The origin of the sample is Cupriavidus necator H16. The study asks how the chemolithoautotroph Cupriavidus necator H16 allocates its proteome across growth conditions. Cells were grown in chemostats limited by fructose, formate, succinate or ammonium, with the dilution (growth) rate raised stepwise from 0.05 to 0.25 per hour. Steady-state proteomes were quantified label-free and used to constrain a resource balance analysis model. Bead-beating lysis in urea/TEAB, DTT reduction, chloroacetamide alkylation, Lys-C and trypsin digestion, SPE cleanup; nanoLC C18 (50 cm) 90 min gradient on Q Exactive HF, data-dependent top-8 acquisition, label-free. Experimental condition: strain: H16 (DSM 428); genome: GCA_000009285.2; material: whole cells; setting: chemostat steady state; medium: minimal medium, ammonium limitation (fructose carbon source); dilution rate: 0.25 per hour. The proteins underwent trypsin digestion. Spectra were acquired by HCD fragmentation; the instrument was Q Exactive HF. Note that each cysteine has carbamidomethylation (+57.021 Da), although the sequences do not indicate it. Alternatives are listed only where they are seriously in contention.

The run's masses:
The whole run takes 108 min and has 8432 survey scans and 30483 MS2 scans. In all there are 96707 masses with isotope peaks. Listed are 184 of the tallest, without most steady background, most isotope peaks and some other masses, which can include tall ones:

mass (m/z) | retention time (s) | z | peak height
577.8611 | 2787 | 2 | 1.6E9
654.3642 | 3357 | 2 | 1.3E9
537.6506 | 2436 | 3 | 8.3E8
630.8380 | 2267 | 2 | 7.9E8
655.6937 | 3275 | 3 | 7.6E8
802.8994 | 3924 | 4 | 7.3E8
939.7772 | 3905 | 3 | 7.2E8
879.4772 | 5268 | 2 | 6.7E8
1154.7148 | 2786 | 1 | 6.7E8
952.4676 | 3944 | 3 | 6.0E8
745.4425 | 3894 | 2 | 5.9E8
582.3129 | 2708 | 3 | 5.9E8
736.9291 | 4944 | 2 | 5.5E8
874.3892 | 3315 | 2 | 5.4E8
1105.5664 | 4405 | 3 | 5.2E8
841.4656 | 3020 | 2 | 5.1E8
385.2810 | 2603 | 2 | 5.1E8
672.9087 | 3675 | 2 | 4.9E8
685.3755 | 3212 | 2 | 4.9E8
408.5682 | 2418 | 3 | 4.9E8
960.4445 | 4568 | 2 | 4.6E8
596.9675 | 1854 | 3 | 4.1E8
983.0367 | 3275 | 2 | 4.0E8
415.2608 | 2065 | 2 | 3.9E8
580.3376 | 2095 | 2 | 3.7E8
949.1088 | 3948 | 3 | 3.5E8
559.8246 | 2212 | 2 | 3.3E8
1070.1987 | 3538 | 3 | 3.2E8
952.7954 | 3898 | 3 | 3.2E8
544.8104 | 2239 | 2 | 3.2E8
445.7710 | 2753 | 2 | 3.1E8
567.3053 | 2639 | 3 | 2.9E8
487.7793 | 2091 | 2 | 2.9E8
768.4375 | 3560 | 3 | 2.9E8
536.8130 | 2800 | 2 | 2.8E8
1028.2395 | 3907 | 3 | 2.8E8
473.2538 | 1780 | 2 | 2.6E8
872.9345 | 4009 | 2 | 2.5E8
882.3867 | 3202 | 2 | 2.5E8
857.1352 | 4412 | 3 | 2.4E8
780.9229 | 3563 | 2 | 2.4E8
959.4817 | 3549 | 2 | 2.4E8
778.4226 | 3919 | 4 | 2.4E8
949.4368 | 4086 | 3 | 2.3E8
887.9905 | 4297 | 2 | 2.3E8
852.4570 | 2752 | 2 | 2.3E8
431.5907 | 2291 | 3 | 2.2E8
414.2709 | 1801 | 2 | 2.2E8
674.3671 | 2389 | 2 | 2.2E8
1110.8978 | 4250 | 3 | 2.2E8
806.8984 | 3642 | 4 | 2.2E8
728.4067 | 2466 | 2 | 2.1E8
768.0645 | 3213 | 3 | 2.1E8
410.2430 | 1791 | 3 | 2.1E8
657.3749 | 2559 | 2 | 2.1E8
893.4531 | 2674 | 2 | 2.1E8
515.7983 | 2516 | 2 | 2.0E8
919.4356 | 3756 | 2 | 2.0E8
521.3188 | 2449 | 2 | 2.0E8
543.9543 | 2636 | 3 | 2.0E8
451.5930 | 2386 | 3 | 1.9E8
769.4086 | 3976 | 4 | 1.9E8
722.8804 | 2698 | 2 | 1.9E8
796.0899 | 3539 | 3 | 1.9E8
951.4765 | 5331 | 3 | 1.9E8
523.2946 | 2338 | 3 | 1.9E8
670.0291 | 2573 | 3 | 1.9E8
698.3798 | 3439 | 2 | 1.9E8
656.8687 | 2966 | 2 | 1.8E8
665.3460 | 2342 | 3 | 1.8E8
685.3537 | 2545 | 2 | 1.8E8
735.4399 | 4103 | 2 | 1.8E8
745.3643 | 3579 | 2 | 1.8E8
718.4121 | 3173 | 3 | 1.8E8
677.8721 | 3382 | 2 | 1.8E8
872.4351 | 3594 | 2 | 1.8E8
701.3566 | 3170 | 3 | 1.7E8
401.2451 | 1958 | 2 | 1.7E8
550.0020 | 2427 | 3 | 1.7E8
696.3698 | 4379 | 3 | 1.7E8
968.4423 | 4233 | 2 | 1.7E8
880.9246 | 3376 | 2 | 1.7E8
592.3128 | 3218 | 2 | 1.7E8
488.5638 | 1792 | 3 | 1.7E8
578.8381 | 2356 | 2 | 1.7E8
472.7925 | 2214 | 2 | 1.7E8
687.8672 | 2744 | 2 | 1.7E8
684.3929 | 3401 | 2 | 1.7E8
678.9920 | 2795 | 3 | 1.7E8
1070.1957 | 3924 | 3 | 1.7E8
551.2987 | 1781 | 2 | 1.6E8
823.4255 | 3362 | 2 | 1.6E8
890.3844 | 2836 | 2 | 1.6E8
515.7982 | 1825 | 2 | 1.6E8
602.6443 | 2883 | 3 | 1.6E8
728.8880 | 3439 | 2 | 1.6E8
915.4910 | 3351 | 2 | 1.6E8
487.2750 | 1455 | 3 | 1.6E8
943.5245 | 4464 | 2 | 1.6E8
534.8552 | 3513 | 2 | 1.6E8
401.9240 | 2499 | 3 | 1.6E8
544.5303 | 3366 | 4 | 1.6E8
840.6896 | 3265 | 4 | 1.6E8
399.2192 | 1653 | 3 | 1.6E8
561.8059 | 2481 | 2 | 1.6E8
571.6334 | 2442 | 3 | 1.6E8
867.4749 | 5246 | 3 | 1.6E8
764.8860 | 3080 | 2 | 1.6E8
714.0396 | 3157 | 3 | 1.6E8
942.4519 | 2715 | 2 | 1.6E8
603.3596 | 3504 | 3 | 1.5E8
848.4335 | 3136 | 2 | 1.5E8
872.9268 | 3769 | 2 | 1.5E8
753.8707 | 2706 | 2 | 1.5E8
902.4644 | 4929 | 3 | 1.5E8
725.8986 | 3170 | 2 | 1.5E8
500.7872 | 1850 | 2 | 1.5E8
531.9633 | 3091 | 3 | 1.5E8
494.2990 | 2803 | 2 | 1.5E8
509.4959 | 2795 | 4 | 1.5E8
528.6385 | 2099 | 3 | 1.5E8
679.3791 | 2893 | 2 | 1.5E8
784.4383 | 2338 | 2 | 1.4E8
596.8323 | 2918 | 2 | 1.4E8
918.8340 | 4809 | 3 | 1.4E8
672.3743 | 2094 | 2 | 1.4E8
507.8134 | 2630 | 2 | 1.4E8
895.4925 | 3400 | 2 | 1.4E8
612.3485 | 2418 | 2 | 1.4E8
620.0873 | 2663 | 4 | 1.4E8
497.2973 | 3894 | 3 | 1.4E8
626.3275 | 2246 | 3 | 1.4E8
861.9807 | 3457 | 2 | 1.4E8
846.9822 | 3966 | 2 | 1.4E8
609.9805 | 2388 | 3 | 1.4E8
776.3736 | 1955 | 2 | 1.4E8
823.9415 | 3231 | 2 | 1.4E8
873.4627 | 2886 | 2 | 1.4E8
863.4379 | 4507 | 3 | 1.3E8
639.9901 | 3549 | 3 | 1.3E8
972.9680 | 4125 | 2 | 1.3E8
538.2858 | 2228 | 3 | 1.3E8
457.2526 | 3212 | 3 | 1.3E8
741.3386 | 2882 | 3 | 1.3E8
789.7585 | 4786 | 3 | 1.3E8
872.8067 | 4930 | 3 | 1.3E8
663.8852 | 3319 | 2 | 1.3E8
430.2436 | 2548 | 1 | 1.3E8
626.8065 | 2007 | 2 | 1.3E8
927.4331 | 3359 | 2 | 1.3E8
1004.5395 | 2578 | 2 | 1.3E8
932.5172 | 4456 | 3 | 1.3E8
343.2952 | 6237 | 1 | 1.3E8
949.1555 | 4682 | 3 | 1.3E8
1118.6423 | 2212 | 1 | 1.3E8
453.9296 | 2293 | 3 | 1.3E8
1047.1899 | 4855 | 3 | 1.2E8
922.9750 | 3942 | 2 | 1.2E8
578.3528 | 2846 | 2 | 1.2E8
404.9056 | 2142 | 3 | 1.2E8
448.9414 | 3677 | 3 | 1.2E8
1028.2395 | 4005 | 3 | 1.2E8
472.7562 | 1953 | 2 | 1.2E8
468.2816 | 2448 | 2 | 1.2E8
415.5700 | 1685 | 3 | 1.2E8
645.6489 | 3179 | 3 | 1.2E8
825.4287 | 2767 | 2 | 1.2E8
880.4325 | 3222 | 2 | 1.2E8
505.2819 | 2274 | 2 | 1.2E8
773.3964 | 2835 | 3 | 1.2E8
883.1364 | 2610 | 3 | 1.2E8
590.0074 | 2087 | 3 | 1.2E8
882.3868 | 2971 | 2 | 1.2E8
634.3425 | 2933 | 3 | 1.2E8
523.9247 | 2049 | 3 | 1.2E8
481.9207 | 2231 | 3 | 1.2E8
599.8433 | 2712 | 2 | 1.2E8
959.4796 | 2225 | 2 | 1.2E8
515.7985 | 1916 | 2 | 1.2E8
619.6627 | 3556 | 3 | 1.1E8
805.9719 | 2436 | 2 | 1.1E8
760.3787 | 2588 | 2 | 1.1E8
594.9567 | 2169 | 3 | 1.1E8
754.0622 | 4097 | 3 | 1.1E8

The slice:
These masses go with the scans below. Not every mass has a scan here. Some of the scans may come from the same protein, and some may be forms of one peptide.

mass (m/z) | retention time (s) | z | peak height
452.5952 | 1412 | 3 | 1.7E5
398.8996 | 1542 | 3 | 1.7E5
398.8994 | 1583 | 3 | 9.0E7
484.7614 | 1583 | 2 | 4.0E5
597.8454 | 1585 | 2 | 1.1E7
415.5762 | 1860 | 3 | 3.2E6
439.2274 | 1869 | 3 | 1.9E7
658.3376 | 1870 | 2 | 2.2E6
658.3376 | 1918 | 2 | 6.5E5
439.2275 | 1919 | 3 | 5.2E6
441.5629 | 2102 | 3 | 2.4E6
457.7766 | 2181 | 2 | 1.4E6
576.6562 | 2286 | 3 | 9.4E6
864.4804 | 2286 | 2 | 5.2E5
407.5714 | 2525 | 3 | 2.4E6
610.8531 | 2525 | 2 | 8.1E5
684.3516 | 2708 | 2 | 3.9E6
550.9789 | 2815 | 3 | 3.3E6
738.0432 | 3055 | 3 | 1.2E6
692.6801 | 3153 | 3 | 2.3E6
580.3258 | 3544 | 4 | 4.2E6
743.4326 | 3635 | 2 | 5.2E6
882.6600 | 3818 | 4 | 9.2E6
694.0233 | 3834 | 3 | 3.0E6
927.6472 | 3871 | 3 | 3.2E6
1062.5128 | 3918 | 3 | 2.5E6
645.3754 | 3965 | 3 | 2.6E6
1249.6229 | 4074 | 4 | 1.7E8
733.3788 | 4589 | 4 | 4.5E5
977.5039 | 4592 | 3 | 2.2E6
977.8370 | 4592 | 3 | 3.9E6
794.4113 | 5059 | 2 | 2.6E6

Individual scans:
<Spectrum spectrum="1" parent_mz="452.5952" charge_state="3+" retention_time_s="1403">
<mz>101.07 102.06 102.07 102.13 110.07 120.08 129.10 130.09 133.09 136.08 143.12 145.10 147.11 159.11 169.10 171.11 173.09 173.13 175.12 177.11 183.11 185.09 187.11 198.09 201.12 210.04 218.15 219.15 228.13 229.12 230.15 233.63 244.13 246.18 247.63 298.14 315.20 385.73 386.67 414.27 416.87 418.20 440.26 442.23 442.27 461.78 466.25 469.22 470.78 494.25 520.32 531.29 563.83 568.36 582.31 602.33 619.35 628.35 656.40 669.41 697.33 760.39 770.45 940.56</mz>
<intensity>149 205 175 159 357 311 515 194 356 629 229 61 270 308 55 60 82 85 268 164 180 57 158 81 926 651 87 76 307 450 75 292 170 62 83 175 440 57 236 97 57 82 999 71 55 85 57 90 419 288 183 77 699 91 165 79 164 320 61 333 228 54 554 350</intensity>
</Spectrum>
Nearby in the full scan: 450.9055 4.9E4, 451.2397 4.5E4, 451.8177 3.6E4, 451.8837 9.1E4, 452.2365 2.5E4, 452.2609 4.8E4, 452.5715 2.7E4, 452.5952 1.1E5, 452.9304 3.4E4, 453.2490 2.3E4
Matched peaks: 175.12 y1 +R, 440.26 y4 +PPA, 568.36 y5 +K, 669.41 y6 +T, 770.45 y7 +T, 385.73 y7^2+, 442.27 y8^2+ +L, 940.56 y9 +G, 470.78 y9^2+, 520.32 y10^2+ +V, 563.83 y11^2+ +S, 628.35 y12^2+ +E, 229.12 b2 +VE, 461.78 y9-H2O^2+, 619.35 y12-H2O^2+, 298.14 b3-H2O, 201.12 a2, 143.12 internal-GL-CO, 159.11 internal-SV-CO, 169.10 internal-PA, 171.11 internal-GL, 187.11 internal-SV, 230.15 internal-TK, 244.13 internal-SVG, 102.06 immonium E
Proposed peptides: {"VESVGLTTKPPAR at M+1": 0.99}
Source protein: DNA topoisomerase (topB, Q0K5G1)

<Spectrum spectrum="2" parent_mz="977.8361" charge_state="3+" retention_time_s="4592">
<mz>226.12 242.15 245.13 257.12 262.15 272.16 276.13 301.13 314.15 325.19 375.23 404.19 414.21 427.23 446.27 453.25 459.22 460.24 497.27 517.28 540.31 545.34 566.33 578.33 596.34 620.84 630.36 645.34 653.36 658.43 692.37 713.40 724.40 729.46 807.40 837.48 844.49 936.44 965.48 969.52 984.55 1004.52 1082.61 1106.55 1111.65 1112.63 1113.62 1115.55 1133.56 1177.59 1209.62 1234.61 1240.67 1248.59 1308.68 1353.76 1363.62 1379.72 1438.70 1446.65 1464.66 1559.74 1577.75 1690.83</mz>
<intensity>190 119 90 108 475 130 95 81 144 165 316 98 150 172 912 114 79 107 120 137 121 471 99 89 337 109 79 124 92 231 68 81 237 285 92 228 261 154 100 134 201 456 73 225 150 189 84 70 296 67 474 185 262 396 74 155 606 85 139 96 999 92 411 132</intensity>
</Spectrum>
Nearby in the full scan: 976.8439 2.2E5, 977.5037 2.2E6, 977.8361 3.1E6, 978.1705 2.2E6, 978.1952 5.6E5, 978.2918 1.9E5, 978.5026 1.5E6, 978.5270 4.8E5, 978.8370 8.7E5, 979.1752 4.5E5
Matched peaks: 262.15 y2 +SR, 375.23 y3 +L, 446.27 y4 +A, 545.34 y5 +V, 658.43 y6 +L, 729.46 y7 +A, 844.49 y8 +D, 1004.52 y9 +C, 1133.56 y10 +E, 1248.59 y11 +D, 1363.62 y12 +D, 1464.66 y13 +T, 1577.75 y14 +L, 1690.83 y15 +L, 272.16 b3 +LAS, 497.27 b5 +PQ, 596.34 b6 +V, 724.40 b7 +Q, 837.48 b8 +L, 984.55 b9 +F, 1240.67 b11 +QQ, 1353.76 b12 +L, 245.13 y2-NH3, 1115.55 y10-H2O, 1446.65 y13-H2O, 1559.74 y14-H2O, 578.33 b6-H2O, 226.12 internal-PQ, 242.15 internal-QL, 257.12 internal-QQ, 276.13 internal-FQ, 325.19 internal-PQV, 404.19 internal-FQQ, 453.25 internal-PQVQ, 517.28 internal-QLFQ, 566.33 internal-PQVQL, 713.40 internal-PQVQLF
Proposed peptides: {"LASPQVQLFQQLLTDDECDALVALSR at M+1": 0.99}
Source protein: 2-oxoglutarate-dependent dioxygenase (phy, Q0K6Q2)

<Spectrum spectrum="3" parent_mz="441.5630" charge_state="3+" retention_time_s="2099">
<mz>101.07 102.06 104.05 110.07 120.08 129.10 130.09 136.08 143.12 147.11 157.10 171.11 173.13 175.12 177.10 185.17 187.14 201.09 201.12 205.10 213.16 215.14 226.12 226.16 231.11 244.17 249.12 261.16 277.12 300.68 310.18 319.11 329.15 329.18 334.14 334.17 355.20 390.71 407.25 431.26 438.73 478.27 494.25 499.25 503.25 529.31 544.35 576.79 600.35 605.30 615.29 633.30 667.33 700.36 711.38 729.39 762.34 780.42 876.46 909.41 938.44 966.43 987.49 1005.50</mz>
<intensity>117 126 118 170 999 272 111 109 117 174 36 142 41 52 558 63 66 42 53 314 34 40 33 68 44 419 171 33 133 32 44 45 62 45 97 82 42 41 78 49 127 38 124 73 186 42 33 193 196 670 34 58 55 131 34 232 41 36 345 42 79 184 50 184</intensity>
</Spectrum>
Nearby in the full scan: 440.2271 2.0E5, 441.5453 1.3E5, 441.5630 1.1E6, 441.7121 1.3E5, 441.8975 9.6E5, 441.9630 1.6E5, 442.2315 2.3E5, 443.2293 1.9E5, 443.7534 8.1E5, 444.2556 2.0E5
Matched peaks: 147.11 y1 +K, 244.17 y2 +P, 529.31 y4 +RE, 600.35 y5 +A, 300.68 y5^2+, 729.39 y6 +E, 876.46 y7 +F, 438.73 y7^2+, 1005.50 y8 +E, 503.25 y8^2+, 576.79 y9^2+ +F, 605.30 y10^2+ +G, 171.11 b2 +IG, 129.10 y1-H2O, 130.09 y1-NH3, 226.16 y2-H2O, 355.20 y3-H2O, 711.38 y6-H2O, 987.49 y8-H2O, 494.25 y8-H2O^2+, 143.12 a2, 177.10 internal-GF-CO, 201.09 internal-EA, 205.10 internal-GF, 249.12 internal-FE-CO, 277.12 internal-FE, 334.14 internal-GFE, 102.06 immonium E, 120.08 immonium F
Proposed peptides: {"IGFEFEAREPK": 0.99}
Source protein: DNA topoisomerase (topB, Q0K5G1)
Apparently also in the isolation window: RLHMELIGLNK, charge 3, m/z 441.92; its peaks: 261.16 y2, 407.25 b3, 431.26 y4, 544.35 y5, 667.33 b5, 780.42 b6

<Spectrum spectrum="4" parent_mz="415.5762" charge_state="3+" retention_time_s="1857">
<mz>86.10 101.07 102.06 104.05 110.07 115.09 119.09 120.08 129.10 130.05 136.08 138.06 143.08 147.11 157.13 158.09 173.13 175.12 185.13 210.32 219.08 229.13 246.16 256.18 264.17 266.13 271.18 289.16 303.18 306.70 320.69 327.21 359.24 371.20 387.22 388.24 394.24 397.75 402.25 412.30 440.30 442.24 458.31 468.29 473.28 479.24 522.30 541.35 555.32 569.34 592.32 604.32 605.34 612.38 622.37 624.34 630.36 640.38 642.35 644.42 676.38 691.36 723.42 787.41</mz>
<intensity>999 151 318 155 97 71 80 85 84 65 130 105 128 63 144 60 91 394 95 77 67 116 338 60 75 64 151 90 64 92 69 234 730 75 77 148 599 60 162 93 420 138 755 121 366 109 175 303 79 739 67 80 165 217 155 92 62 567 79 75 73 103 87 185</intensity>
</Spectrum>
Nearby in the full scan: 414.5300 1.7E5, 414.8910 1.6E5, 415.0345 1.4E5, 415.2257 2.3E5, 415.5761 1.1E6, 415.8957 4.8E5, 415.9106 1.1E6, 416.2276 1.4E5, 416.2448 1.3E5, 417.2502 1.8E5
Matched peaks: 175.12 y1 +R, 605.34 y5, 303.18 y5^2+, 676.38 y6 +A, 569.34 b5, 640.38 b6 +A, 158.09 y1-NH3, 622.37 b6-H2O, 86.10 immonium L/I, 136.08 immonium Y
Proposed peptides: {"LVWGLAAVPYR": 0.75}
Source protein: ABC-type transporter, permease component: HAAT family (H16_A1521, Q0KBG8), if the peptide is right

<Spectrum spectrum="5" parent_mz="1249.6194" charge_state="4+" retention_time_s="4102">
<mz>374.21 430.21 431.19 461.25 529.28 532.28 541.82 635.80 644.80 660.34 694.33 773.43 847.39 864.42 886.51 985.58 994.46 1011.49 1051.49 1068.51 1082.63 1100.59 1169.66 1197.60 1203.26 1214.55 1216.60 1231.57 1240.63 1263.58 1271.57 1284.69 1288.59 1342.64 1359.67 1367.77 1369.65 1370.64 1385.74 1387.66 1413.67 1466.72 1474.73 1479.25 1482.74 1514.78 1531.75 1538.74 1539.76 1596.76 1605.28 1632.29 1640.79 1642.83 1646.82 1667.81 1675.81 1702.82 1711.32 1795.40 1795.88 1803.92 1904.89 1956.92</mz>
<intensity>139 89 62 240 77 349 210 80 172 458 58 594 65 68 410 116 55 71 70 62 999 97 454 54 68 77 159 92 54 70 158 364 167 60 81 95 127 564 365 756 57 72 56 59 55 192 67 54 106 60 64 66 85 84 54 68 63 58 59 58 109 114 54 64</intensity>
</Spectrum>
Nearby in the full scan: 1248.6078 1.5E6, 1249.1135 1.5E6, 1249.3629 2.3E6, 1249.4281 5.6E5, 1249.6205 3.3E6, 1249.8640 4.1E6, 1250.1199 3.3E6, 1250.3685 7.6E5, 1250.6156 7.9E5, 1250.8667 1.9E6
Matched peaks: no assignments
Proposed peptides: unidentified

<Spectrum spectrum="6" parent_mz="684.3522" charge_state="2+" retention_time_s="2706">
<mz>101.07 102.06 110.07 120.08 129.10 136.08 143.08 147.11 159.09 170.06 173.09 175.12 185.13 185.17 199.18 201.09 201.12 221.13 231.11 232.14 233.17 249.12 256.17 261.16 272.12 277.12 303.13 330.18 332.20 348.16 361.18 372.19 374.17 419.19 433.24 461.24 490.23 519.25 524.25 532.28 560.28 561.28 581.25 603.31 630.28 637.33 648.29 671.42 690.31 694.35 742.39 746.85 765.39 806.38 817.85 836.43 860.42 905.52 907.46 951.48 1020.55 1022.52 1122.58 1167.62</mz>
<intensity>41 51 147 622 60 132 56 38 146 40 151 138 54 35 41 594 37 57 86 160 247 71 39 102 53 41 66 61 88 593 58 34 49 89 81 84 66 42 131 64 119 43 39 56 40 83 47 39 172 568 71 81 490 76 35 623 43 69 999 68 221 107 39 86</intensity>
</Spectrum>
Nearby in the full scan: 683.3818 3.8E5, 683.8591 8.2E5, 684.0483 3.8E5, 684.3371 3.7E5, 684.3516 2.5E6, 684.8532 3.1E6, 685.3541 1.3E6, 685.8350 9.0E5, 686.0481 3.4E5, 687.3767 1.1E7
Matched peaks: 175.12 y1 +R, 232.14 y2 +G, 361.18 y3 +E, 524.25 y4 +Y, 637.33 y5 +L, 694.35 y6 +G, 765.39 y7 +A, 836.43 y8 +A, 907.46 y9 +A, 1020.55 y10 +I, 1167.62 y11 +F, 201.09 b2 +AE, 348.16 b3 +F, 461.24 b4 +I, 532.28 b5 +A, 603.31 b6 +A, 173.09 a2, 433.24 a4, 143.08 internal-AA, 185.13 internal-IA, 233.17 internal-FI-CO, 249.12 internal-EF-CO, 256.17 internal-IAA, 261.16 internal-FI, 277.12 internal-EF, 332.20 internal-FIA, 102.06 immonium E, 120.08 immonium F, 136.08 immonium Y
Proposed peptides: {"AEFIAAAGLYEGR": 0.99}
Source protein: DNA topoisomerase (topB, Q0K5G1)

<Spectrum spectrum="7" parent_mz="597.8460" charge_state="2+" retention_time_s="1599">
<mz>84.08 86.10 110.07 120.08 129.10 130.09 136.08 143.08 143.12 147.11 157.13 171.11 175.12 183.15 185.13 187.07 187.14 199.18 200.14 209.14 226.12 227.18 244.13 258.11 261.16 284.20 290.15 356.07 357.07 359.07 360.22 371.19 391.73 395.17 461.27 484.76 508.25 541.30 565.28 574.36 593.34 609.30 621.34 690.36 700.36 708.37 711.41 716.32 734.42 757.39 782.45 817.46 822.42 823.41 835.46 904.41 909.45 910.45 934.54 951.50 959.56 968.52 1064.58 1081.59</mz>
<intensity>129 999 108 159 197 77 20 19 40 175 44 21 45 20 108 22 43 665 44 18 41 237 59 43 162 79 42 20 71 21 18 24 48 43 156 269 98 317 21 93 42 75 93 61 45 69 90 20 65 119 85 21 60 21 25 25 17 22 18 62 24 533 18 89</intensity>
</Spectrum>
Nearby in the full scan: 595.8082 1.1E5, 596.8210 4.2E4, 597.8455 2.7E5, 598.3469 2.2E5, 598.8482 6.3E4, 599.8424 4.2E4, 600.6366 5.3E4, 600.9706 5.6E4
Matched peaks: 147.11 y1 +K, 261.16 y2 +N, 360.22 y3 +V, 461.27 y4 +T, 574.36 y5 +I, 711.41 y6 +H, 782.45 y7 +A, 391.73 y7^2+, 968.52 y9 +GE, 484.76 y9^2+, 1081.59 y10 +L, 541.30 y10^2+, 227.18 b2 +IL, 284.20 b3 +G, 621.34 b6 +EAH, 734.42 b7 +I, 835.46 b8 +T, 934.54 b9 +V, 129.10 y1-H2O, 130.09 y1-NH3, 244.13 y2-NH3, 951.50 y9-NH3, 1064.58 y10-NH3, 817.46 b8-H2O, 199.18 a2, 593.34 a6, 143.12 internal-LG-CO, 171.11 internal-LG, 187.07 internal-GE, 258.11 internal-GEA, 371.19 internal-LGEA, 395.17 internal-GEAH, 84.08 immonium K-NH3, 86.10 immonium L/I, 110.07 immonium H
Proposed peptides: {"ILGEAHITVNK": 0.99}
Source protein: Serine hydroxymethyltransferase (glyA, Q0K7W0)

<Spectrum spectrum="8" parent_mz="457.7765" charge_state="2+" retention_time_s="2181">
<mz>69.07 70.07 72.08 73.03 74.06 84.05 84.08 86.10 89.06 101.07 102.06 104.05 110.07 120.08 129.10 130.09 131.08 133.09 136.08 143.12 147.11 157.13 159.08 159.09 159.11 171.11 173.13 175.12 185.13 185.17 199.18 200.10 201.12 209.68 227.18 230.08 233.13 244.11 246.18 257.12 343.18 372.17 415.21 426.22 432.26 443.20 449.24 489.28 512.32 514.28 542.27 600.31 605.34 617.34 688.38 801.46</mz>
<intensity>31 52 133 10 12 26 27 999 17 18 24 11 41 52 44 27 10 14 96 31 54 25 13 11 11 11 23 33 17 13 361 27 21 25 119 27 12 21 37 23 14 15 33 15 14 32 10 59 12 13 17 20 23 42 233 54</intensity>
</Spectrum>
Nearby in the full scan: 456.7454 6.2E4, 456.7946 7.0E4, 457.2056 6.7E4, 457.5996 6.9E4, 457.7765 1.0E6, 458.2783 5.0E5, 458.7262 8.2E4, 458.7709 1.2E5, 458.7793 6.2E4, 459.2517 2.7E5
Matched peaks: 147.11 y1 +K, 246.18 y2 +V, 432.26 y3 +W, 489.28 y4 +G, 617.34 y5 +Q, 688.38 y6 +A, 801.46 y7 +L, 227.18 b2 +IL, 129.10 y1-H2O, 130.09 y1-NH3, 600.31 y5-NH3, 199.18 a2, 157.13 internal-LA-CO, 185.13 internal-LA, 200.10 internal-AQ, 244.11 internal-GW, 257.12 internal-AQG, 343.18 internal-GWV, 372.17 internal-QGW, 443.20 internal-AQGW, 72.08 immonium V, 84.05 immonium Q-NH3, 84.08 immonium K-NH3, 86.10 immonium L/I, 101.07 immonium Q, 159.09 immonium W
Proposed peptides: {"ILAQGWVK": 0.99}
Source protein: DNA topoisomerase (topB, Q0K5G1)

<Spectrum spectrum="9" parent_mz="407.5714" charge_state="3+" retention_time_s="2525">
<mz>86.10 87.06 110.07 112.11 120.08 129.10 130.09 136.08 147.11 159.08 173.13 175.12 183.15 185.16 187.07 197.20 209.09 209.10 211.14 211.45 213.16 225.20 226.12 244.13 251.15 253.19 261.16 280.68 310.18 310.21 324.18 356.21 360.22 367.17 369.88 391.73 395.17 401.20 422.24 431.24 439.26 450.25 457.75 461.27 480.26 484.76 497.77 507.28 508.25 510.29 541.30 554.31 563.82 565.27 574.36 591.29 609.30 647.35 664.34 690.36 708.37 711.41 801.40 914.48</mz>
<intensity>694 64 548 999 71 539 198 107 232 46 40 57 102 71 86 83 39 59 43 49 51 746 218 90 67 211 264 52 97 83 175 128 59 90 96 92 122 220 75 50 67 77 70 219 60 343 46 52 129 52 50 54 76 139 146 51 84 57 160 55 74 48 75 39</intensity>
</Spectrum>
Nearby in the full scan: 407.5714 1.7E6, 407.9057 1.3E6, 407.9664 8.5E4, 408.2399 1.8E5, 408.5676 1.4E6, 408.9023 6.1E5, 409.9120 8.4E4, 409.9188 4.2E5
Compared with scan 7, the neutral mass is about 26.01 Da heavier. Recurring here: that scan's y2, y3, y4, y5, y6, y7^2+, y9^2+ and y10^2+. Shifted by that mass: that scan's b2 to 253.19, b3 to 310.21, b6 to 647.35.
Matched peaks: 147.11 y1 +K, 261.16 y2 +N, 360.22 y3 +V, 461.27 y4 +T, 574.36 y5 +I, 711.41 y6 +H, 356.21 y6^2+, 391.73 y7^2+ +A, 484.76 y9^2+ +GE, 541.30 y10^2+ +L, 253.19 b2 +(+26)-IL, 310.21 b3 +G, 439.26 b4 +E, 510.29 b5 +A, 647.35 b6 +H, 324.18 b6^2+, 431.24 b8^2+ +IT, 129.10 y1-H2O, 130.09 y1-NH3, 244.13 y2-NH3, 422.24 b8-H2O^2+, 112.11 a1, 225.20 a2, 159.08 internal-GE-CO, 187.07 internal-GE, 209.10 internal-AH, 251.15 internal-HI, 395.17 internal-GEAH, 86.10 immonium L/I, 87.06 immonium N, 110.07 immonium H
Proposed peptides: {"(+26)-ILGEAHITVNK": 0.85}
Source protein: Serine hydroxymethyltransferase (glyA, Q0K7W0)

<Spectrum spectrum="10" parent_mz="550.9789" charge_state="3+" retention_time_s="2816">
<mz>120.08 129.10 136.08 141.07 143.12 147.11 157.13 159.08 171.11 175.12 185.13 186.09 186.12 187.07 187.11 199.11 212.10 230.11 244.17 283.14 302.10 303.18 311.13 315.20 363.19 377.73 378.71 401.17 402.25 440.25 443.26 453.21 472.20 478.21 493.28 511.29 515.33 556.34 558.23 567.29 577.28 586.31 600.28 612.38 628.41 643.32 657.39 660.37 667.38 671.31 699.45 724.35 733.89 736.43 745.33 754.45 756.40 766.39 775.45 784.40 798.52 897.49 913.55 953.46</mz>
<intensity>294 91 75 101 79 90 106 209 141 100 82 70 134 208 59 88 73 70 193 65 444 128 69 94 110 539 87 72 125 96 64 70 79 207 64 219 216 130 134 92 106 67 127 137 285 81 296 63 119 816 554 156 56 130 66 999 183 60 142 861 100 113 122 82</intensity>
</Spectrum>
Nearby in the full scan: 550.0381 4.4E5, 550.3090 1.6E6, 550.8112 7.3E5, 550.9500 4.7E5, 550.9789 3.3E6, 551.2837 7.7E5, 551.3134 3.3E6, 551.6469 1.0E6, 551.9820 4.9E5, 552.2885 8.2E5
Matched peaks: 147.11 y1 +K, 244.17 y2 +P, 315.20 y3 +A, 443.26 y4 +Q, 556.34 y5 +L, 657.39 y6 +T, 754.45 y7 +P, 377.73 y7^2+, 453.21 b4, 600.28 b5 +F, 671.31 b6 +A, 784.40 b7 +I, 897.49 b8 +I, 129.10 y1-H2O, 736.43 y7-H2O, 766.39 b7-H2O, 643.32 a6, 157.13 internal-AI-CO, 171.11 internal-PT-CO, 185.13 internal-AI, 199.11 internal-PT, 440.25 internal-PTLQ, 511.29 internal-PTLQA, 120.08 immonium F
Proposed peptides: {"ISDHFAIIPTLQAPK": 0.99}
Source protein: DNA topoisomerase (topB, Q0K5G1)

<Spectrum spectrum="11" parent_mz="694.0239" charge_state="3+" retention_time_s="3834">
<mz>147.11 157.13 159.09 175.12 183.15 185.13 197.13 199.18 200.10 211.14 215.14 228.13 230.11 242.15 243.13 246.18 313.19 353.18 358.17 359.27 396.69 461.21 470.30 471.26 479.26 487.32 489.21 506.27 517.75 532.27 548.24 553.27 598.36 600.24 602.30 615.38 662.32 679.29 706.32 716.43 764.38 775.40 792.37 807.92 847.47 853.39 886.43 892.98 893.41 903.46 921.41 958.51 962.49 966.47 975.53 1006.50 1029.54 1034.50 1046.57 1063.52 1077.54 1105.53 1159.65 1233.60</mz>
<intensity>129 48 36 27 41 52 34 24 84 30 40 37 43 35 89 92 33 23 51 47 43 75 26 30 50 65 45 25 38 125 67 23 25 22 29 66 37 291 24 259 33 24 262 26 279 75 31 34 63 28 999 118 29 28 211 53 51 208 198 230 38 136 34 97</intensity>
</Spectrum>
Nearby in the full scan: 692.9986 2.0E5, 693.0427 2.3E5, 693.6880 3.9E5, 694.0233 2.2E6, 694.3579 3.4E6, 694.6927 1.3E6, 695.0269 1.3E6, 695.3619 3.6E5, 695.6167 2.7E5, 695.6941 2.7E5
Matched peaks: 147.11 y1 +K, 246.18 y2 +V, 359.27 y3 +I, 487.32 y4 +Q, 615.38 y5 +Q, 716.43 y6 +T, 847.47 y7 +M, 975.53 y8 +Q, 1046.57 y9 +A, 1159.65 y10 +I, 962.49 y16^2+, 548.24 b4, 679.29 b5 +M, 792.37 b6 +L, 396.69 b6^2+, 921.41 b7 +E, 461.21 b7^2+, 1034.50 b8 +I, 517.75 b8^2+, 1105.53 b9 +A, 553.27 b9^2+, 1233.60 b10 +Q, 470.30 y4-NH3, 598.36 y5-NH3, 958.51 y8-NH3, 479.26 y8-H2O^2+, 1029.54 y9-NH3, 764.38 a6, 1006.50 a8, 1077.54 a9, 157.13 internal-IA-CO, 185.13 internal-IA, 200.10 internal-AQ, 215.14 internal-LE-CO, 230.11 internal-TQ, 242.15 internal-QI, 243.13 internal-LE, 313.19 internal-IAQ, 358.17 internal-TQQ, 471.26 internal-TQQI, 489.21 internal-QMTQ
Proposed peptides: {"RDEFMLEIAQMTQQIVK": 0.99}
Source protein: DNA topoisomerase (topB, Q0K5G1)

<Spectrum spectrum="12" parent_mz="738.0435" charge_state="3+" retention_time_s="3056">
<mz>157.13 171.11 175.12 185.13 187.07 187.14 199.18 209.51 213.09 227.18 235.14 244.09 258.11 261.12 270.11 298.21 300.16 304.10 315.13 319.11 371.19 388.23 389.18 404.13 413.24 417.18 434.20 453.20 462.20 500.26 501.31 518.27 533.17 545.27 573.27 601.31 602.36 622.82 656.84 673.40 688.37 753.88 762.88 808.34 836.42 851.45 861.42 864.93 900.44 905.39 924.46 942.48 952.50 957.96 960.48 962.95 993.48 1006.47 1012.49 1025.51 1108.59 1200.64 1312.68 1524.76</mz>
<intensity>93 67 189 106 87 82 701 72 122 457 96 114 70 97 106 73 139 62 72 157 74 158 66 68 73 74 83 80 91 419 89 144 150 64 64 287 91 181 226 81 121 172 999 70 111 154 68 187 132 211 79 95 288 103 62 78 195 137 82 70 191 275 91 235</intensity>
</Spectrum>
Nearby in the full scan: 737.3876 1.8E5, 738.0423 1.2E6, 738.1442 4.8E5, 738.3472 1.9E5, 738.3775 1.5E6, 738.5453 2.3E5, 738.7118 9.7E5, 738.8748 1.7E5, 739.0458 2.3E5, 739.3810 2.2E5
Matched peaks: no assignments
Proposed peptides: unknown

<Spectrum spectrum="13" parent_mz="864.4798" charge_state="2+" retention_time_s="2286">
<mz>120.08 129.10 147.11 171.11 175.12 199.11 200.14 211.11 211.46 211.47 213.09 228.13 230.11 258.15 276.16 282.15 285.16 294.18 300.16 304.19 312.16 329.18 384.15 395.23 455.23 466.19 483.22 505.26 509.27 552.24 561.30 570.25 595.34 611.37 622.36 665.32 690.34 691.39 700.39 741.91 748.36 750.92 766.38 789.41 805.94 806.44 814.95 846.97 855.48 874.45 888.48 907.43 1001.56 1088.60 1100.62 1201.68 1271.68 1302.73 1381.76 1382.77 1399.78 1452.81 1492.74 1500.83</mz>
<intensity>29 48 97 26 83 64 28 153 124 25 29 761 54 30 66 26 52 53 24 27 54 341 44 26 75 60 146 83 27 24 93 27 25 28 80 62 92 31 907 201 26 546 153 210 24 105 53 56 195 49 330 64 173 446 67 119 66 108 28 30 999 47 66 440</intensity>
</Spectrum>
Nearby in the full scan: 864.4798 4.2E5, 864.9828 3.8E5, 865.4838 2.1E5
Matched peaks: 147.11 y1 +K, 276.16 y2 +E, 561.30 y4 +RE, 690.34 y5 +E, 789.41 y6 +V, 888.48 y7 +V, 1001.56 y8 +I, 1088.60 y9 +S, 1201.68 y10 +L, 1302.73 y11 +T, 1399.78 y12 +P, 700.39 y12^2+, 1500.83 y13 +T, 750.92 y13^2+, 814.95 y14^2+ +Q, 228.13 b2 +VQ, 329.18 b3 +T, 1452.81 b13, 129.10 y1-H2O, 258.15 y2-H2O, 1381.76 y12-H2O, 691.39 y12-H2O^2+, 741.91 y13-H2O^2+, 805.94 y14-H2O^2+, 211.11 b2-NH3, 312.16 b3-NH3, 509.27 b5-H2O, 622.36 b6-H2O, 200.14 a2, 855.48 precursor-H2O^2+, 171.11 internal-TP-CO, 199.11 internal-TP, 230.11 internal-QT, 282.15 internal-TPT-H2O, 300.16 internal-TPT, 611.37 internal-PTLSIV, 1382.77 y12-H2O iso1
Proposed peptides: {"VQTPTLSIVVEREEK": 0.99}
Source protein: DNA topoisomerase (topB, Q0K5G1)

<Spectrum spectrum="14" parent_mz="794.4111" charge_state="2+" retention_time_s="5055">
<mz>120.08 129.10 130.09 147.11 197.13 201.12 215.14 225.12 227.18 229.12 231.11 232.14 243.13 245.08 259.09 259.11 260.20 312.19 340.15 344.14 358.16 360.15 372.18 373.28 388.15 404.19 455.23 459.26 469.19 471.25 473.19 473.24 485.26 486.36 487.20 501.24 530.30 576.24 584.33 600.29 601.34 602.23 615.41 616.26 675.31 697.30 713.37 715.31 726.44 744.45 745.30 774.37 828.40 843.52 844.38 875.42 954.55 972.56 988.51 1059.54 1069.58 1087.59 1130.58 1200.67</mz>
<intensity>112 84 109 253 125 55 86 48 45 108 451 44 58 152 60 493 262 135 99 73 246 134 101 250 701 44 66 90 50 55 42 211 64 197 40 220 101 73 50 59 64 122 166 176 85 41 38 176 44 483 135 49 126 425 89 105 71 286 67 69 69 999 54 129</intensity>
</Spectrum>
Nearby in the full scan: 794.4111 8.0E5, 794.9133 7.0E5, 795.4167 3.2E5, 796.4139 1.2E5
Matched peaks: 147.11 y1 +K, 260.20 y2 +L, 373.28 y3 +L, 486.36 y4 +L, 615.41 y5 +E, 744.45 y6 +E, 843.52 y7 +V, 972.56 y8 +E, 1087.59 y9 +D, 1200.67 y10 +I, 259.11 b2 +(pyro)-QF, 388.15 b3 +E, 501.24 b4 +I, 616.26 b5 +D, 745.30 b6 +E, 844.38 b7 +V, 129.10 y1-H2O, 130.09 y1-NH3, 726.44 y6-H2O, 954.55 y8-H2O, 1069.58 y9-H2O, 231.11 a2, 360.15 a3, 473.24 a4, 201.12 internal-ID-CO, 215.14 internal-EI-CO, 225.12 internal-EI-H2O, 227.18 internal-LL, 229.12 internal-ID, 243.13 internal-EI, 245.08 internal-DE, 259.09 internal-EE, 340.15 internal-EID-H2O, 344.14 internal-DEV, 358.16 internal-EID, 372.18 internal-EEL, 471.25 internal-VEEL, 473.19 internal-DEVE, 485.26 internal-EELL, 487.20 internal-EIDE, 120.08 immonium F
Proposed peptides: {"(pyro)-QFEIDEVEELLLK": 0.99}
Source protein: DNA topoisomerase (topB, Q0K5G1)

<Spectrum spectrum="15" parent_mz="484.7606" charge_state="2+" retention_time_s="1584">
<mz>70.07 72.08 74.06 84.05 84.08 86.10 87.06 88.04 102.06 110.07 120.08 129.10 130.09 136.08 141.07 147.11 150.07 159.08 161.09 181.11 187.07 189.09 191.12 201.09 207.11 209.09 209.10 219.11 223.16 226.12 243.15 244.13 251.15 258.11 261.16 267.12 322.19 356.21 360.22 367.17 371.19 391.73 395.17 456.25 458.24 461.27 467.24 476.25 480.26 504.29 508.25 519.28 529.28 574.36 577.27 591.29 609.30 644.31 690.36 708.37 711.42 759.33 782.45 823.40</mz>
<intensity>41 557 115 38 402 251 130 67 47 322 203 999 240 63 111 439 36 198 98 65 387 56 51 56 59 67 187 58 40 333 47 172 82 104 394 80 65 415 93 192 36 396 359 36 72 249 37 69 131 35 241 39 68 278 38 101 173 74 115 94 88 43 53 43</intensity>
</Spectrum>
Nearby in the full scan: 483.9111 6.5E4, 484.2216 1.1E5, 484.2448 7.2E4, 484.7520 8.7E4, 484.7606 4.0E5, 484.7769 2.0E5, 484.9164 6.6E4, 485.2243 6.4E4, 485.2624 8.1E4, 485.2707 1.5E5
Compared with scan 7, the neutral mass is about 226.17 Da lighter. The two peak together, so the shorter may have broken off the longer in the ion source. The peaks in common include that scan's y1, y2, y3, y4, y5, y6, y7 and y7^2+. Moved by the same mass: scan 7's b6 to 395.17 (b4 here), b7 to 508.25 (b5 here), b8 to 609.30 (b6 here), b9 to 708.37 (b7 here).
Matched peaks: 147.11 y1 +K, 261.16 y2 +N, 360.22 y3 +V, 461.27 y4 +T, 574.36 y5 +I, 711.42 y6 +H, 356.21 y6^2+, 782.45 y7 +A, 391.73 y7^2+, 456.25 y8^2+ +E, 187.07 b2 +GE, 258.11 b3 +A, 395.17 b4 +H, 508.25 b5 +I, 609.30 b6 +T, 708.37 b7 +V, 129.10 y1-H2O, 130.09 y1-NH3, 243.15 y2-H2O, 244.13 y2-NH3, 591.29 b6-H2O, 690.36 b7-H2O, 159.08 a2, 367.17 a4, 480.26 a5, 476.25 precursor-NH3^2+, 181.11 internal-AH-CO, 201.09 internal-EA, 209.10 internal-AH, 223.16 internal-HI-CO, 251.15 internal-HI, 322.19 internal-AHI, 72.08 immonium V, 74.06 immonium T, 84.05 immonium E-H2O, 84.08 immonium K-NH3, 86.10 immonium L/I, 87.06 immonium N, 102.06 immonium E, 110.07 immonium H
Proposed peptides: {"GEAHITVNK": 0.99}
Source protein: Serine hydroxymethyltransferase (glyA, Q0K7W0)

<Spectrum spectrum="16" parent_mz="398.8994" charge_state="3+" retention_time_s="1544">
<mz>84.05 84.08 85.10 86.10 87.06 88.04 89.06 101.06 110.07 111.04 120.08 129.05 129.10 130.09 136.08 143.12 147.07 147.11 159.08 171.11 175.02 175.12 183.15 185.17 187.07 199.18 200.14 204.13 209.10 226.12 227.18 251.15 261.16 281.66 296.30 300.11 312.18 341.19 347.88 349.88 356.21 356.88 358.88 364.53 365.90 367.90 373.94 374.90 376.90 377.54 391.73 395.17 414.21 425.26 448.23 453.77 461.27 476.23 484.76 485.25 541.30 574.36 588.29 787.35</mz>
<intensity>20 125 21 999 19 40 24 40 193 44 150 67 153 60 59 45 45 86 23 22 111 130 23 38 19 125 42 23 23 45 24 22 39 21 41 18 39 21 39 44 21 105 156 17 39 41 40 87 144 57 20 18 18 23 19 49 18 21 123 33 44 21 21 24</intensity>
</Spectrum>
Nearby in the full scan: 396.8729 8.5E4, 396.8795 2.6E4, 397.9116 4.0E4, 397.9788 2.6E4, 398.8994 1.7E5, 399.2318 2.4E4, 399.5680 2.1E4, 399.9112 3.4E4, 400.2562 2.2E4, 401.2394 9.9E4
The same neutral mass as scan 7, in a different charge state. Shared peaks include that scan's b2, y1, y2, y4, y5, y7^2+, y9^2+ and y10^2+.
Matched peaks: 147.11 y1 +K, 261.16 y2 +N, 461.27 y4 +TV, 574.36 y5 +I, 356.21 y6^2+ +H, 391.73 y7^2+ +A, 484.76 y9^2+ +GE, 541.30 y10^2+ +L, 227.18 b2 +IL, 129.10 y1-H2O, 130.09 y1-NH3, 199.18 a2, 143.12 internal-LG-CO, 159.08 internal-GE-CO, 171.11 internal-LG, 187.07 internal-GE, 209.10 internal-AH, 251.15 internal-HI, 395.17 internal-GEAH, 84.05 immonium E-H2O, 84.08 immonium K-NH3, 86.10 immonium L/I, 87.06 immonium N, 110.07 immonium H
Proposed peptides: {"ILGEAHITVNK": 0.99}
Source protein: Serine hydroxymethyltransferase (glyA, Q0K7W0)

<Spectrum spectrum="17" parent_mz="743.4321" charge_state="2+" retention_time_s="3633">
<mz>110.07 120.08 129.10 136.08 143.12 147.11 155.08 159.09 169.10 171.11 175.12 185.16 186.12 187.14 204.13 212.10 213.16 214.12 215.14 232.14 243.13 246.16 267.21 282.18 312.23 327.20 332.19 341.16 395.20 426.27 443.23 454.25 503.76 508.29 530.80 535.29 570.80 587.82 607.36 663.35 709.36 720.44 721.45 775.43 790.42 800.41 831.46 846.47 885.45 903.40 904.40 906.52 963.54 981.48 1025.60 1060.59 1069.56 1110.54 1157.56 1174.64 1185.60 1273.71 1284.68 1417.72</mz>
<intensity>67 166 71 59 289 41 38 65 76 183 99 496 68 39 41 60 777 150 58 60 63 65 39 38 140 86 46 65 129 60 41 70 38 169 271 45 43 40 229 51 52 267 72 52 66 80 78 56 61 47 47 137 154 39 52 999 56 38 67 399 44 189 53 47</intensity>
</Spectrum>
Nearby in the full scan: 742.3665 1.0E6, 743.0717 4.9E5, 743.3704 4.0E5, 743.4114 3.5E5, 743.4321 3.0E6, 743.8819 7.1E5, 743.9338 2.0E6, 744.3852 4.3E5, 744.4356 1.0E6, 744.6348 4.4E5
Matched peaks: 175.12 y1 +R, 232.14 y2 +G, 395.20 y3 +Y, 508.29 y4 +I, 607.36 y5 +V, 720.44 y6 +L, 906.52 y7 +W, 963.54 y8 +G, 1060.59 y9 +P, 530.80 y9^2+, 1174.64 y10 +N, 587.82 y10^2+, 1273.71 y11 +V, 213.16 b2 +VL, 312.23 b3 +V, 426.27 b4 +N, 185.16 a2, 155.08 internal-PG, 186.12 internal-VN-CO, 212.10 internal-NP, 214.12 internal-VN, 327.20 internal-LVN, 341.16 internal-PGW, 454.25 internal-PGWL, 136.08 immonium Y, 159.09 immonium W
Proposed peptides: {"VLVNPGWLVIYGR": 0.99}
Source protein: DNA topoisomerase (topB, Q0K5G1)

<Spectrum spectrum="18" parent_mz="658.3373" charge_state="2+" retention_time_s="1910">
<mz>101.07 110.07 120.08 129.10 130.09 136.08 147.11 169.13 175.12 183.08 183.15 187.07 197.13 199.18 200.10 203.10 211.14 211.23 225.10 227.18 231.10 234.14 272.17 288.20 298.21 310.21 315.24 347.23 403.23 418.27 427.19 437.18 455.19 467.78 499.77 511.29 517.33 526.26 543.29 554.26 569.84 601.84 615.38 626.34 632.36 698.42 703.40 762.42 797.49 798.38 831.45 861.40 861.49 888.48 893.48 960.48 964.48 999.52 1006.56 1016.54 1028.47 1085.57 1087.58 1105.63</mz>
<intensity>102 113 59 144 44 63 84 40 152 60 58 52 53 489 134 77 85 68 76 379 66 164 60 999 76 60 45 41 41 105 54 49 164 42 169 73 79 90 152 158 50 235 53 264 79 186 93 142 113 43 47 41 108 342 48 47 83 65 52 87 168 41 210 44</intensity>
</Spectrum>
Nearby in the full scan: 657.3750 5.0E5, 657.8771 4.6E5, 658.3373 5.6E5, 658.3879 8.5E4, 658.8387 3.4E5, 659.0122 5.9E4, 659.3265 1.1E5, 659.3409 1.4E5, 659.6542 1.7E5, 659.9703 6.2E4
Matched peaks: 175.12 y1 +R, 288.20 y2 +L, 403.23 y3 +D, 615.38 y5 +LV, 762.42 y6 +M(ox), 861.49 y7 +V, 499.77 y8^2+ +H, 1085.57 y9 +S, 543.29 y9^2+, 231.10 b2 +TE, 455.19 b4 +SH, 554.26 b5 +V, 1028.47 b9, 698.42 y6-CH4SO, 797.49 y7-CH4SO, 467.78 y8-CH4SO^2+, 511.29 y9-CH4SO^2+, 437.18 b4-H2O, 964.48 b9-CH4SO, 203.10 a2, 427.19 a4, 526.26 a5, 626.34 precursor-CH4SO^2+, 110.07 immonium H
Proposed peptides: {"TESHVM(ox)LVDLR": 0.99}
Source protein: Serine hydroxymethyltransferase (glyA, Q0K7W0)
Apparently also in the isolation window: LLAQGQADVAISK, charge 2, m/z 657.37; its peaks: 147.11 y1, 227.18 b2, 234.14 y2, 298.21 b3, 347.23 y3, 418.27 y4, 517.33 y5, 632.36 y6, 703.40 y7, 888.48 y9, 1016.54 y10, 1087.58 y11

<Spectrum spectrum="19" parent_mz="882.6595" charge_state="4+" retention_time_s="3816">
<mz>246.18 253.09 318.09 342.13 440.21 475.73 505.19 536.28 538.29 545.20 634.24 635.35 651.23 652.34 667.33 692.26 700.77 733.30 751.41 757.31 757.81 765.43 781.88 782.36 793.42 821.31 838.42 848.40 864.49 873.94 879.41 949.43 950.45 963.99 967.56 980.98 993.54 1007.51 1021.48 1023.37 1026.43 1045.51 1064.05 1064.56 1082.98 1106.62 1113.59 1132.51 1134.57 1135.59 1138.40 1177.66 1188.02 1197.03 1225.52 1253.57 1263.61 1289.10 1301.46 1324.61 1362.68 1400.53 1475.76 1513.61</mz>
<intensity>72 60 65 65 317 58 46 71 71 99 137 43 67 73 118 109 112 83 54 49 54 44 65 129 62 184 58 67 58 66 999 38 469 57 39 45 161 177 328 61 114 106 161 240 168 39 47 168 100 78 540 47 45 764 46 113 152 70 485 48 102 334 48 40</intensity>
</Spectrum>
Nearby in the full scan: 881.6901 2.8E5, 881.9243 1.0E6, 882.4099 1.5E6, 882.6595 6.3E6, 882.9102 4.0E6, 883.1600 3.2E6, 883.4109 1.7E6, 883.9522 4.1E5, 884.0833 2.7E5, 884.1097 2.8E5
Matched peaks: 246.18 y2 +VK, 538.29 y4 +YE, 667.33 y5 +E, 782.36 y6 +D, 879.41 y7 +P, 440.21 y7^2+, 950.45 y8 +A, 475.73 y8^2+, 1021.48 y9 +A, 1134.57 y10 +I, 1263.61 y11 +E, 1362.68 y12 +V, 1475.76 y13 +L, 963.99 y18^2+, 1007.51 y19^2+ +S, 1064.05 y20^2+ +L, 1113.59 y21^2+ +V, 253.09 b2 +HD, 545.20 b4 +EY, 821.31 b6 +FE, 1023.37 b8 +SD, 1138.40 b9 +D, 1301.46 b10 +Y, 651.23 b10^2+, 1400.53 b11 +V, 700.77 b11^2+, 1513.61 b12 +L, 757.31 b12^2+, 1026.43 b18^2+, 1082.98 b19^2+ +L, 1132.51 b20^2+ +V, 1197.03 b21^2+ +E, 1253.57 b22^2+ +I, 1289.10 b23^2+ +A, 1324.61 b24^2+ +A, 1188.02 b21-H2O^2+, 318.09 internal-SDD, 342.13 internal-PDE, 505.19 internal-PDEY, 634.24 internal-PDEYE, 733.30 internal-PDEYEV, 757.81 b12^2+ iso1, 1064.56 y20^2+ iso1
Proposed peptides: {"HDEYFESDDYVLSSAVGHLVEIAAPDEYEVK at M+1": 0.99}
Source protein: DNA topoisomerase (topB, Q0K5G1)

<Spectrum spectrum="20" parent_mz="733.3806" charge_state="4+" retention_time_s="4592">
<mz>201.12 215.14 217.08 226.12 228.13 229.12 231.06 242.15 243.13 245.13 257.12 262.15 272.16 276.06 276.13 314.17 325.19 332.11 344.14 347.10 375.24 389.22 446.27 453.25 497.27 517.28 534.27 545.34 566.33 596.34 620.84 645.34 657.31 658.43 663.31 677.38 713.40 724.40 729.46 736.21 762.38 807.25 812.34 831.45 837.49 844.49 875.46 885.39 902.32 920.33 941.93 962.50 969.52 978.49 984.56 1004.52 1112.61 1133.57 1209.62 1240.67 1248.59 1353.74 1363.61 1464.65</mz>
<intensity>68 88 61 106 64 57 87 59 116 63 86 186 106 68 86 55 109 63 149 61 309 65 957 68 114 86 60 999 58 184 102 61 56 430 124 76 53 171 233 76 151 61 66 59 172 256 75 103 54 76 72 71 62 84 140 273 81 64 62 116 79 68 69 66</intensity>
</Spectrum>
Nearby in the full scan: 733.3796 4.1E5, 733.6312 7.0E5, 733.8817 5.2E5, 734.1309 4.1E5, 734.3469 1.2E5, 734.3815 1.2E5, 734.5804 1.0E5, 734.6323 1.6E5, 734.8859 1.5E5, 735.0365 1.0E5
Matched peaks: 262.15 y2 +SR, 375.24 y3 +L, 446.27 y4 +A, 545.34 y5 +V, 658.43 y6 +L, 729.46 y7 +A, 844.49 y8 +D, 1004.52 y9 +C, 1133.57 y10 +E, 1248.59 y11 +D, 1363.61 y12 +D, 1464.65 y13 +T, 272.16 b3 +LAS, 497.27 b5 +PQ, 596.34 b6 +V, 724.40 b7 +Q, 837.49 b8 +L, 984.56 b9 +F, 1112.61 b10 +Q, 1240.67 b11 +Q, 1353.74 b12 +L, 245.13 y2-NH3, 201.12 internal-LS, 215.14 internal-LT, 217.08 internal-TD, 226.12 internal-PQ, 228.13 internal-QV, 231.06 internal-DD, 242.15 internal-QL, 257.12 internal-QQ, 276.06 internal-CD, 276.13 internal-FQ, 325.19 internal-PQV, 332.11 internal-TDD, 347.10 internal-CDA, 389.22 internal-QLF, 453.25 internal-PQVQ, 517.28 internal-QLFQ, 566.33 internal-PQVQL, 713.40 internal-PQVQLF
Proposed peptides: {"LASPQVQLFQQLLTDDECDALVALSR": 0.99}
Source protein: 2-oxoglutarate-dependent dioxygenase (phy, Q0K6Q2)

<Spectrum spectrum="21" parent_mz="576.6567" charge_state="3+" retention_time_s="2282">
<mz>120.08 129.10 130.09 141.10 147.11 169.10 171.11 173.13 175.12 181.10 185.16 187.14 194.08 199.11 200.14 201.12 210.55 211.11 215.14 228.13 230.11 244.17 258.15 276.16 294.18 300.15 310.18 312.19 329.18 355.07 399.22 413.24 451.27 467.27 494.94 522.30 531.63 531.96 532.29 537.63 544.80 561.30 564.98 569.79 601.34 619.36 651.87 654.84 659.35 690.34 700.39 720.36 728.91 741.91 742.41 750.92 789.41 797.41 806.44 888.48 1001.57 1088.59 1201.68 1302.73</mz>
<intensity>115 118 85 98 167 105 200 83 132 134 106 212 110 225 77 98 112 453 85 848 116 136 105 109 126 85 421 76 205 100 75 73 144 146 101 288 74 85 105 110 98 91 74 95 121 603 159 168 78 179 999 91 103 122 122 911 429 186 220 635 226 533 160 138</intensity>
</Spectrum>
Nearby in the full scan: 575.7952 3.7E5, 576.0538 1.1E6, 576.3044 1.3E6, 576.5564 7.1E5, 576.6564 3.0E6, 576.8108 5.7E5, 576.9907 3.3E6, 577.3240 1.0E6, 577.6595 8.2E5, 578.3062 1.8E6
Same neutral mass as scan 13, in a different charge state and at about the same time. Shared peaks include scan 13's y6, y7, y8, y9, y10, y11, y12^2+ and y13^2+.
Matched peaks: 147.11 y1 +K, 276.16 y2 +E, 561.30 y4 +RE, 690.34 y5 +E, 789.41 y6 +V, 888.48 y7 +V, 1001.57 y8 +I, 1088.59 y9 +S, 544.80 y9^2+, 1201.68 y10 +L, 601.34 y10^2+, 1302.73 y11 +T, 651.87 y11^2+, 700.39 y12^2+ +P, 467.27 y12^3+, 750.92 y13^2+ +T, 228.13 b2 +VQ, 329.18 b3 +T, 129.10 y1-H2O, 130.09 y1-NH3, 258.15 y2-H2O, 741.91 y13-H2O^2+, 806.44 y14-NH3^2+, 211.11 b2-NH3, 200.14 a2, 171.11 internal-TP-CO, 173.13 internal-LS-CO, 181.10 internal-TP-H2O, 187.14 internal-TL-CO, 199.11 internal-TP, 201.12 internal-LS, 215.14 internal-TL, 230.11 internal-QT, 294.18 internal-PTL-H2O, 300.15 internal-TPT, 312.19 internal-PTL, 399.22 internal-PTLS, 413.24 internal-TPTL, 742.41 y13-H2O^2+ iso1
Proposed peptides: {"VQTPTLSIVVEREEK": 0.99}
Source protein: DNA topoisomerase (topB, Q0K5G1)

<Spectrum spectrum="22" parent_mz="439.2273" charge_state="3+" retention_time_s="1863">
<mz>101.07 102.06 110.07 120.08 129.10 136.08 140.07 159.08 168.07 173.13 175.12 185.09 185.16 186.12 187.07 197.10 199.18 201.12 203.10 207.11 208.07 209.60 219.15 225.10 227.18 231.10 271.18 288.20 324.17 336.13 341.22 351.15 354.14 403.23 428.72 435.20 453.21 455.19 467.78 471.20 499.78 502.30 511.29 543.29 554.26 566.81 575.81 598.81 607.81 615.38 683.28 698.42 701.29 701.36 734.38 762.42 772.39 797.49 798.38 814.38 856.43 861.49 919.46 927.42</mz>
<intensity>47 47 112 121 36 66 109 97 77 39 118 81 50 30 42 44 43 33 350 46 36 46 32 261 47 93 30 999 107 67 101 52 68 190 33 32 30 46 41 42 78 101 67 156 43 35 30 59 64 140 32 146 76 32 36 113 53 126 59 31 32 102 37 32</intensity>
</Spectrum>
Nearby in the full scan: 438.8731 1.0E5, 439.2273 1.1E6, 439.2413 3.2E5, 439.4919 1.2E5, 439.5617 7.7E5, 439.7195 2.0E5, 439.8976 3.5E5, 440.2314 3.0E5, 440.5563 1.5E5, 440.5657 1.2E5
Same neutral mass as scan 18, at another charge. Recurring here: that scan's y1, y2, y3, y5, y6, y7, y8^2+ and y9^2+.
Matched peaks: 175.12 y1 +R, 288.20 y2 +L, 403.23 y3 +D, 502.30 y4 +V, 615.38 y5 +L, 762.42 y6 +M(ox), 861.49 y7 +V, 499.78 y8^2+ +H, 543.29 y9^2+ +S, 607.81 y10^2+ +E, 231.10 b2 +TE, 455.19 b4 +SH, 554.26 b5 +V, 701.29 b6 +M(ox), 351.15 b6^2+, 814.38 b7 +L, 271.18 y2-NH3, 698.42 y6-CH4SO, 797.49 y7-CH4SO, 467.78 y8-CH4SO^2+, 511.29 y9-CH4SO^2+, 575.81 y10-CH4SO^2+, 598.81 y10-H2O^2+, 683.28 b6-H2O, 203.10 a2, 197.10 internal-SH-CO, 225.10 internal-SH, 324.17 internal-SHV, 336.13 internal-ESH-H2O, 354.14 internal-ESH, 453.21 internal-ESHV, 471.20 internal-SHVM(ox), 102.06 immonium E, 110.07 immonium H
Proposed peptides: {"TESHVM(ox)LVDLR": 0.99}
Source protein: Serine hydroxymethyltransferase (glyA, Q0K7W0)

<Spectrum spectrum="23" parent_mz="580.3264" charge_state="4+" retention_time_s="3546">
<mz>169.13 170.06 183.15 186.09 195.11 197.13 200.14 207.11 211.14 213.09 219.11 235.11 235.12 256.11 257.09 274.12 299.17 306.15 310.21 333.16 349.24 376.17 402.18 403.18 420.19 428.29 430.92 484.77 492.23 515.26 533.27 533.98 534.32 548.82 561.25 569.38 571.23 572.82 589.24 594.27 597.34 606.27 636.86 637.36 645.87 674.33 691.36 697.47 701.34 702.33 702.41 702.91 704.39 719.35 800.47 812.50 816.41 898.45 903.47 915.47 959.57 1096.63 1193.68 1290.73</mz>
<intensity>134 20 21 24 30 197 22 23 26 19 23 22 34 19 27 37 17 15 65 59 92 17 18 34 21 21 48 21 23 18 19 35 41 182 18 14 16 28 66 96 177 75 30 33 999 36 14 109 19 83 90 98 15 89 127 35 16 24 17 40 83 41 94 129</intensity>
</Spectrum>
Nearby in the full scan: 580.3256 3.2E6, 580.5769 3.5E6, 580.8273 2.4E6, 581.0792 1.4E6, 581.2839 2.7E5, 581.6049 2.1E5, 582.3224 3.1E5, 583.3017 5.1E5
Matched peaks: 428.29 y4, 697.47 y6 +LR, 349.24 y6^2+, 812.50 y7 +D, 959.57 y8 +F, 1096.63 y9 +H, 548.82 y9^2+, 1193.68 y10 +P, 597.34 y10^2+, 1290.73 y11 +P, 645.87 y11^2+, 430.92 y11^3+, 702.41 y12^2+ +I, 800.47 y14^2+ +PV, 533.98 y14^3+, 274.12 b2 +WS, 492.23 b4 +FA, 606.27 b5 +N, 719.35 b6 +L, 816.41 b7 +P, 915.47 b8 +V, 200.14 y2-H2O, 636.86 y11-H2O^2+, 637.36 y11-NH3^2+, 256.11 b2-H2O, 403.18 b3-H2O, 589.24 b5-NH3, 701.34 b6-H2O, 702.33 b6-NH3, 898.45 b8-NH3, 691.36 a6, 169.13 internal-PV-CO, 183.15 internal-LP-CO, 186.09 internal-AN, 195.11 internal-PP, 197.13 internal-PV, 207.11 internal-SF-CO, 211.14 internal-LP, 219.11 internal-FA, 235.11 internal-SF, 235.12 internal-PH, 299.17 internal-ANL, 306.15 internal-SFA, 310.21 internal-LPV, 333.16 internal-FAN, 420.19 internal-SFAN, 594.27 internal-PPHFD, 534.32 y14^3+ iso1, 702.91 y12^2+ iso1
Proposed peptides: {"WSFANLPVIPPHFDLRPIAK": 0.99}
Source protein: DNA topoisomerase (topB, Q0K5G1)

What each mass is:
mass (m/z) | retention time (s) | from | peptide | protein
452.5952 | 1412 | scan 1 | VESVGLTTKPPAR at M+1 | topB
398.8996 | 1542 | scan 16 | ILGEAHITVNK | glyA
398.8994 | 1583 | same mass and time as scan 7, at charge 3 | ILGEAHITVNK | glyA
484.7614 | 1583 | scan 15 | GEAHITVNK | glyA
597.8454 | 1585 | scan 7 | ILGEAHITVNK | glyA
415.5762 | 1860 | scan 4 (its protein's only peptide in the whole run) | LVWGLAAVPYR (uncertain) | ABC-type transporter, permease component: HAAT family (Q0KBG8), if the peptide is right (rests on one peptide)
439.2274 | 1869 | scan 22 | TESHVM(ox)LVDLR | glyA
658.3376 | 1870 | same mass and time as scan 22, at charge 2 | TESHVM(ox)LVDLR | glyA
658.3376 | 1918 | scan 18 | TESHVM(ox)LVDLR | glyA
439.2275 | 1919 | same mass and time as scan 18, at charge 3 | TESHVM(ox)LVDLR | glyA
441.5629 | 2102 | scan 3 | IGFEFEAREPK | topB
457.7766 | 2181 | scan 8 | ILAQGWVK | topB
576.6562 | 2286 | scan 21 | VQTPTLSIVVEREEK | topB
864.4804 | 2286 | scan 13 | VQTPTLSIVVEREEK | topB
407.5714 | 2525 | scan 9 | (+26)-ILGEAHITVNK | glyA
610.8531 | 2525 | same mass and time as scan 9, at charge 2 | (+26)-ILGEAHITVNK | glyA
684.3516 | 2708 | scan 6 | AEFIAAAGLYEGR | topB
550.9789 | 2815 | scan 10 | ISDHFAIIPTLQAPK | topB
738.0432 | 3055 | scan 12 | unknown | -
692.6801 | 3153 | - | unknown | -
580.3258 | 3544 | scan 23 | WSFANLPVIPPHFDLRPIAK | topB
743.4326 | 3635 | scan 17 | VLVNPGWLVIYGR | topB
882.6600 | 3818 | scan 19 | HDEYFESDDYVLSSAVGHLVEIAAPDEYEVK at M+1 | topB
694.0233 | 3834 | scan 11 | RDEFMLEIAQMTQQIVK | topB
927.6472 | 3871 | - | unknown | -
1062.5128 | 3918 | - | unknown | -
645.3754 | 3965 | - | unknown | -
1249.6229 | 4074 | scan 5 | unknown | -
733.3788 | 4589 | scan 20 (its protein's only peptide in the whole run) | LASPQVQLFQQLLTDDECDALVALSR | phy (rests on one peptide)
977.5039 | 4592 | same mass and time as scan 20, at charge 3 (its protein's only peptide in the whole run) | LASPQVQLFQQLLTDDECDALVALSR | phy (rests on one peptide)
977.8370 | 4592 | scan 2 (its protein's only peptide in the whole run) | LASPQVQLFQQLLTDDECDALVALSR at M+1 | phy (rests on one peptide)
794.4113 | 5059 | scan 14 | (pyro)-QFEIDEVEELLLK | topB

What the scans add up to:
- Scans 1, 3, 6, 8, 10, 11, 13, 14, 17, 19, 21 and 23: 11 peptides of DNA topoisomerase (topB, Q0K5G1). These scans cover residues 27-57, 61-80, 196-210, 224-236, 364-371, 382-396, 443-455, 480-492, 593-609, 661-673 and 813-823 of its 895 residues.
- Scans 7, 9, 15, 16, 18 and 22: 3 peptides of Serine hydroxymethyltransferase (glyA, Q0K7W0). These scans cover residues 312-322 and 334-344 of its 415 residues.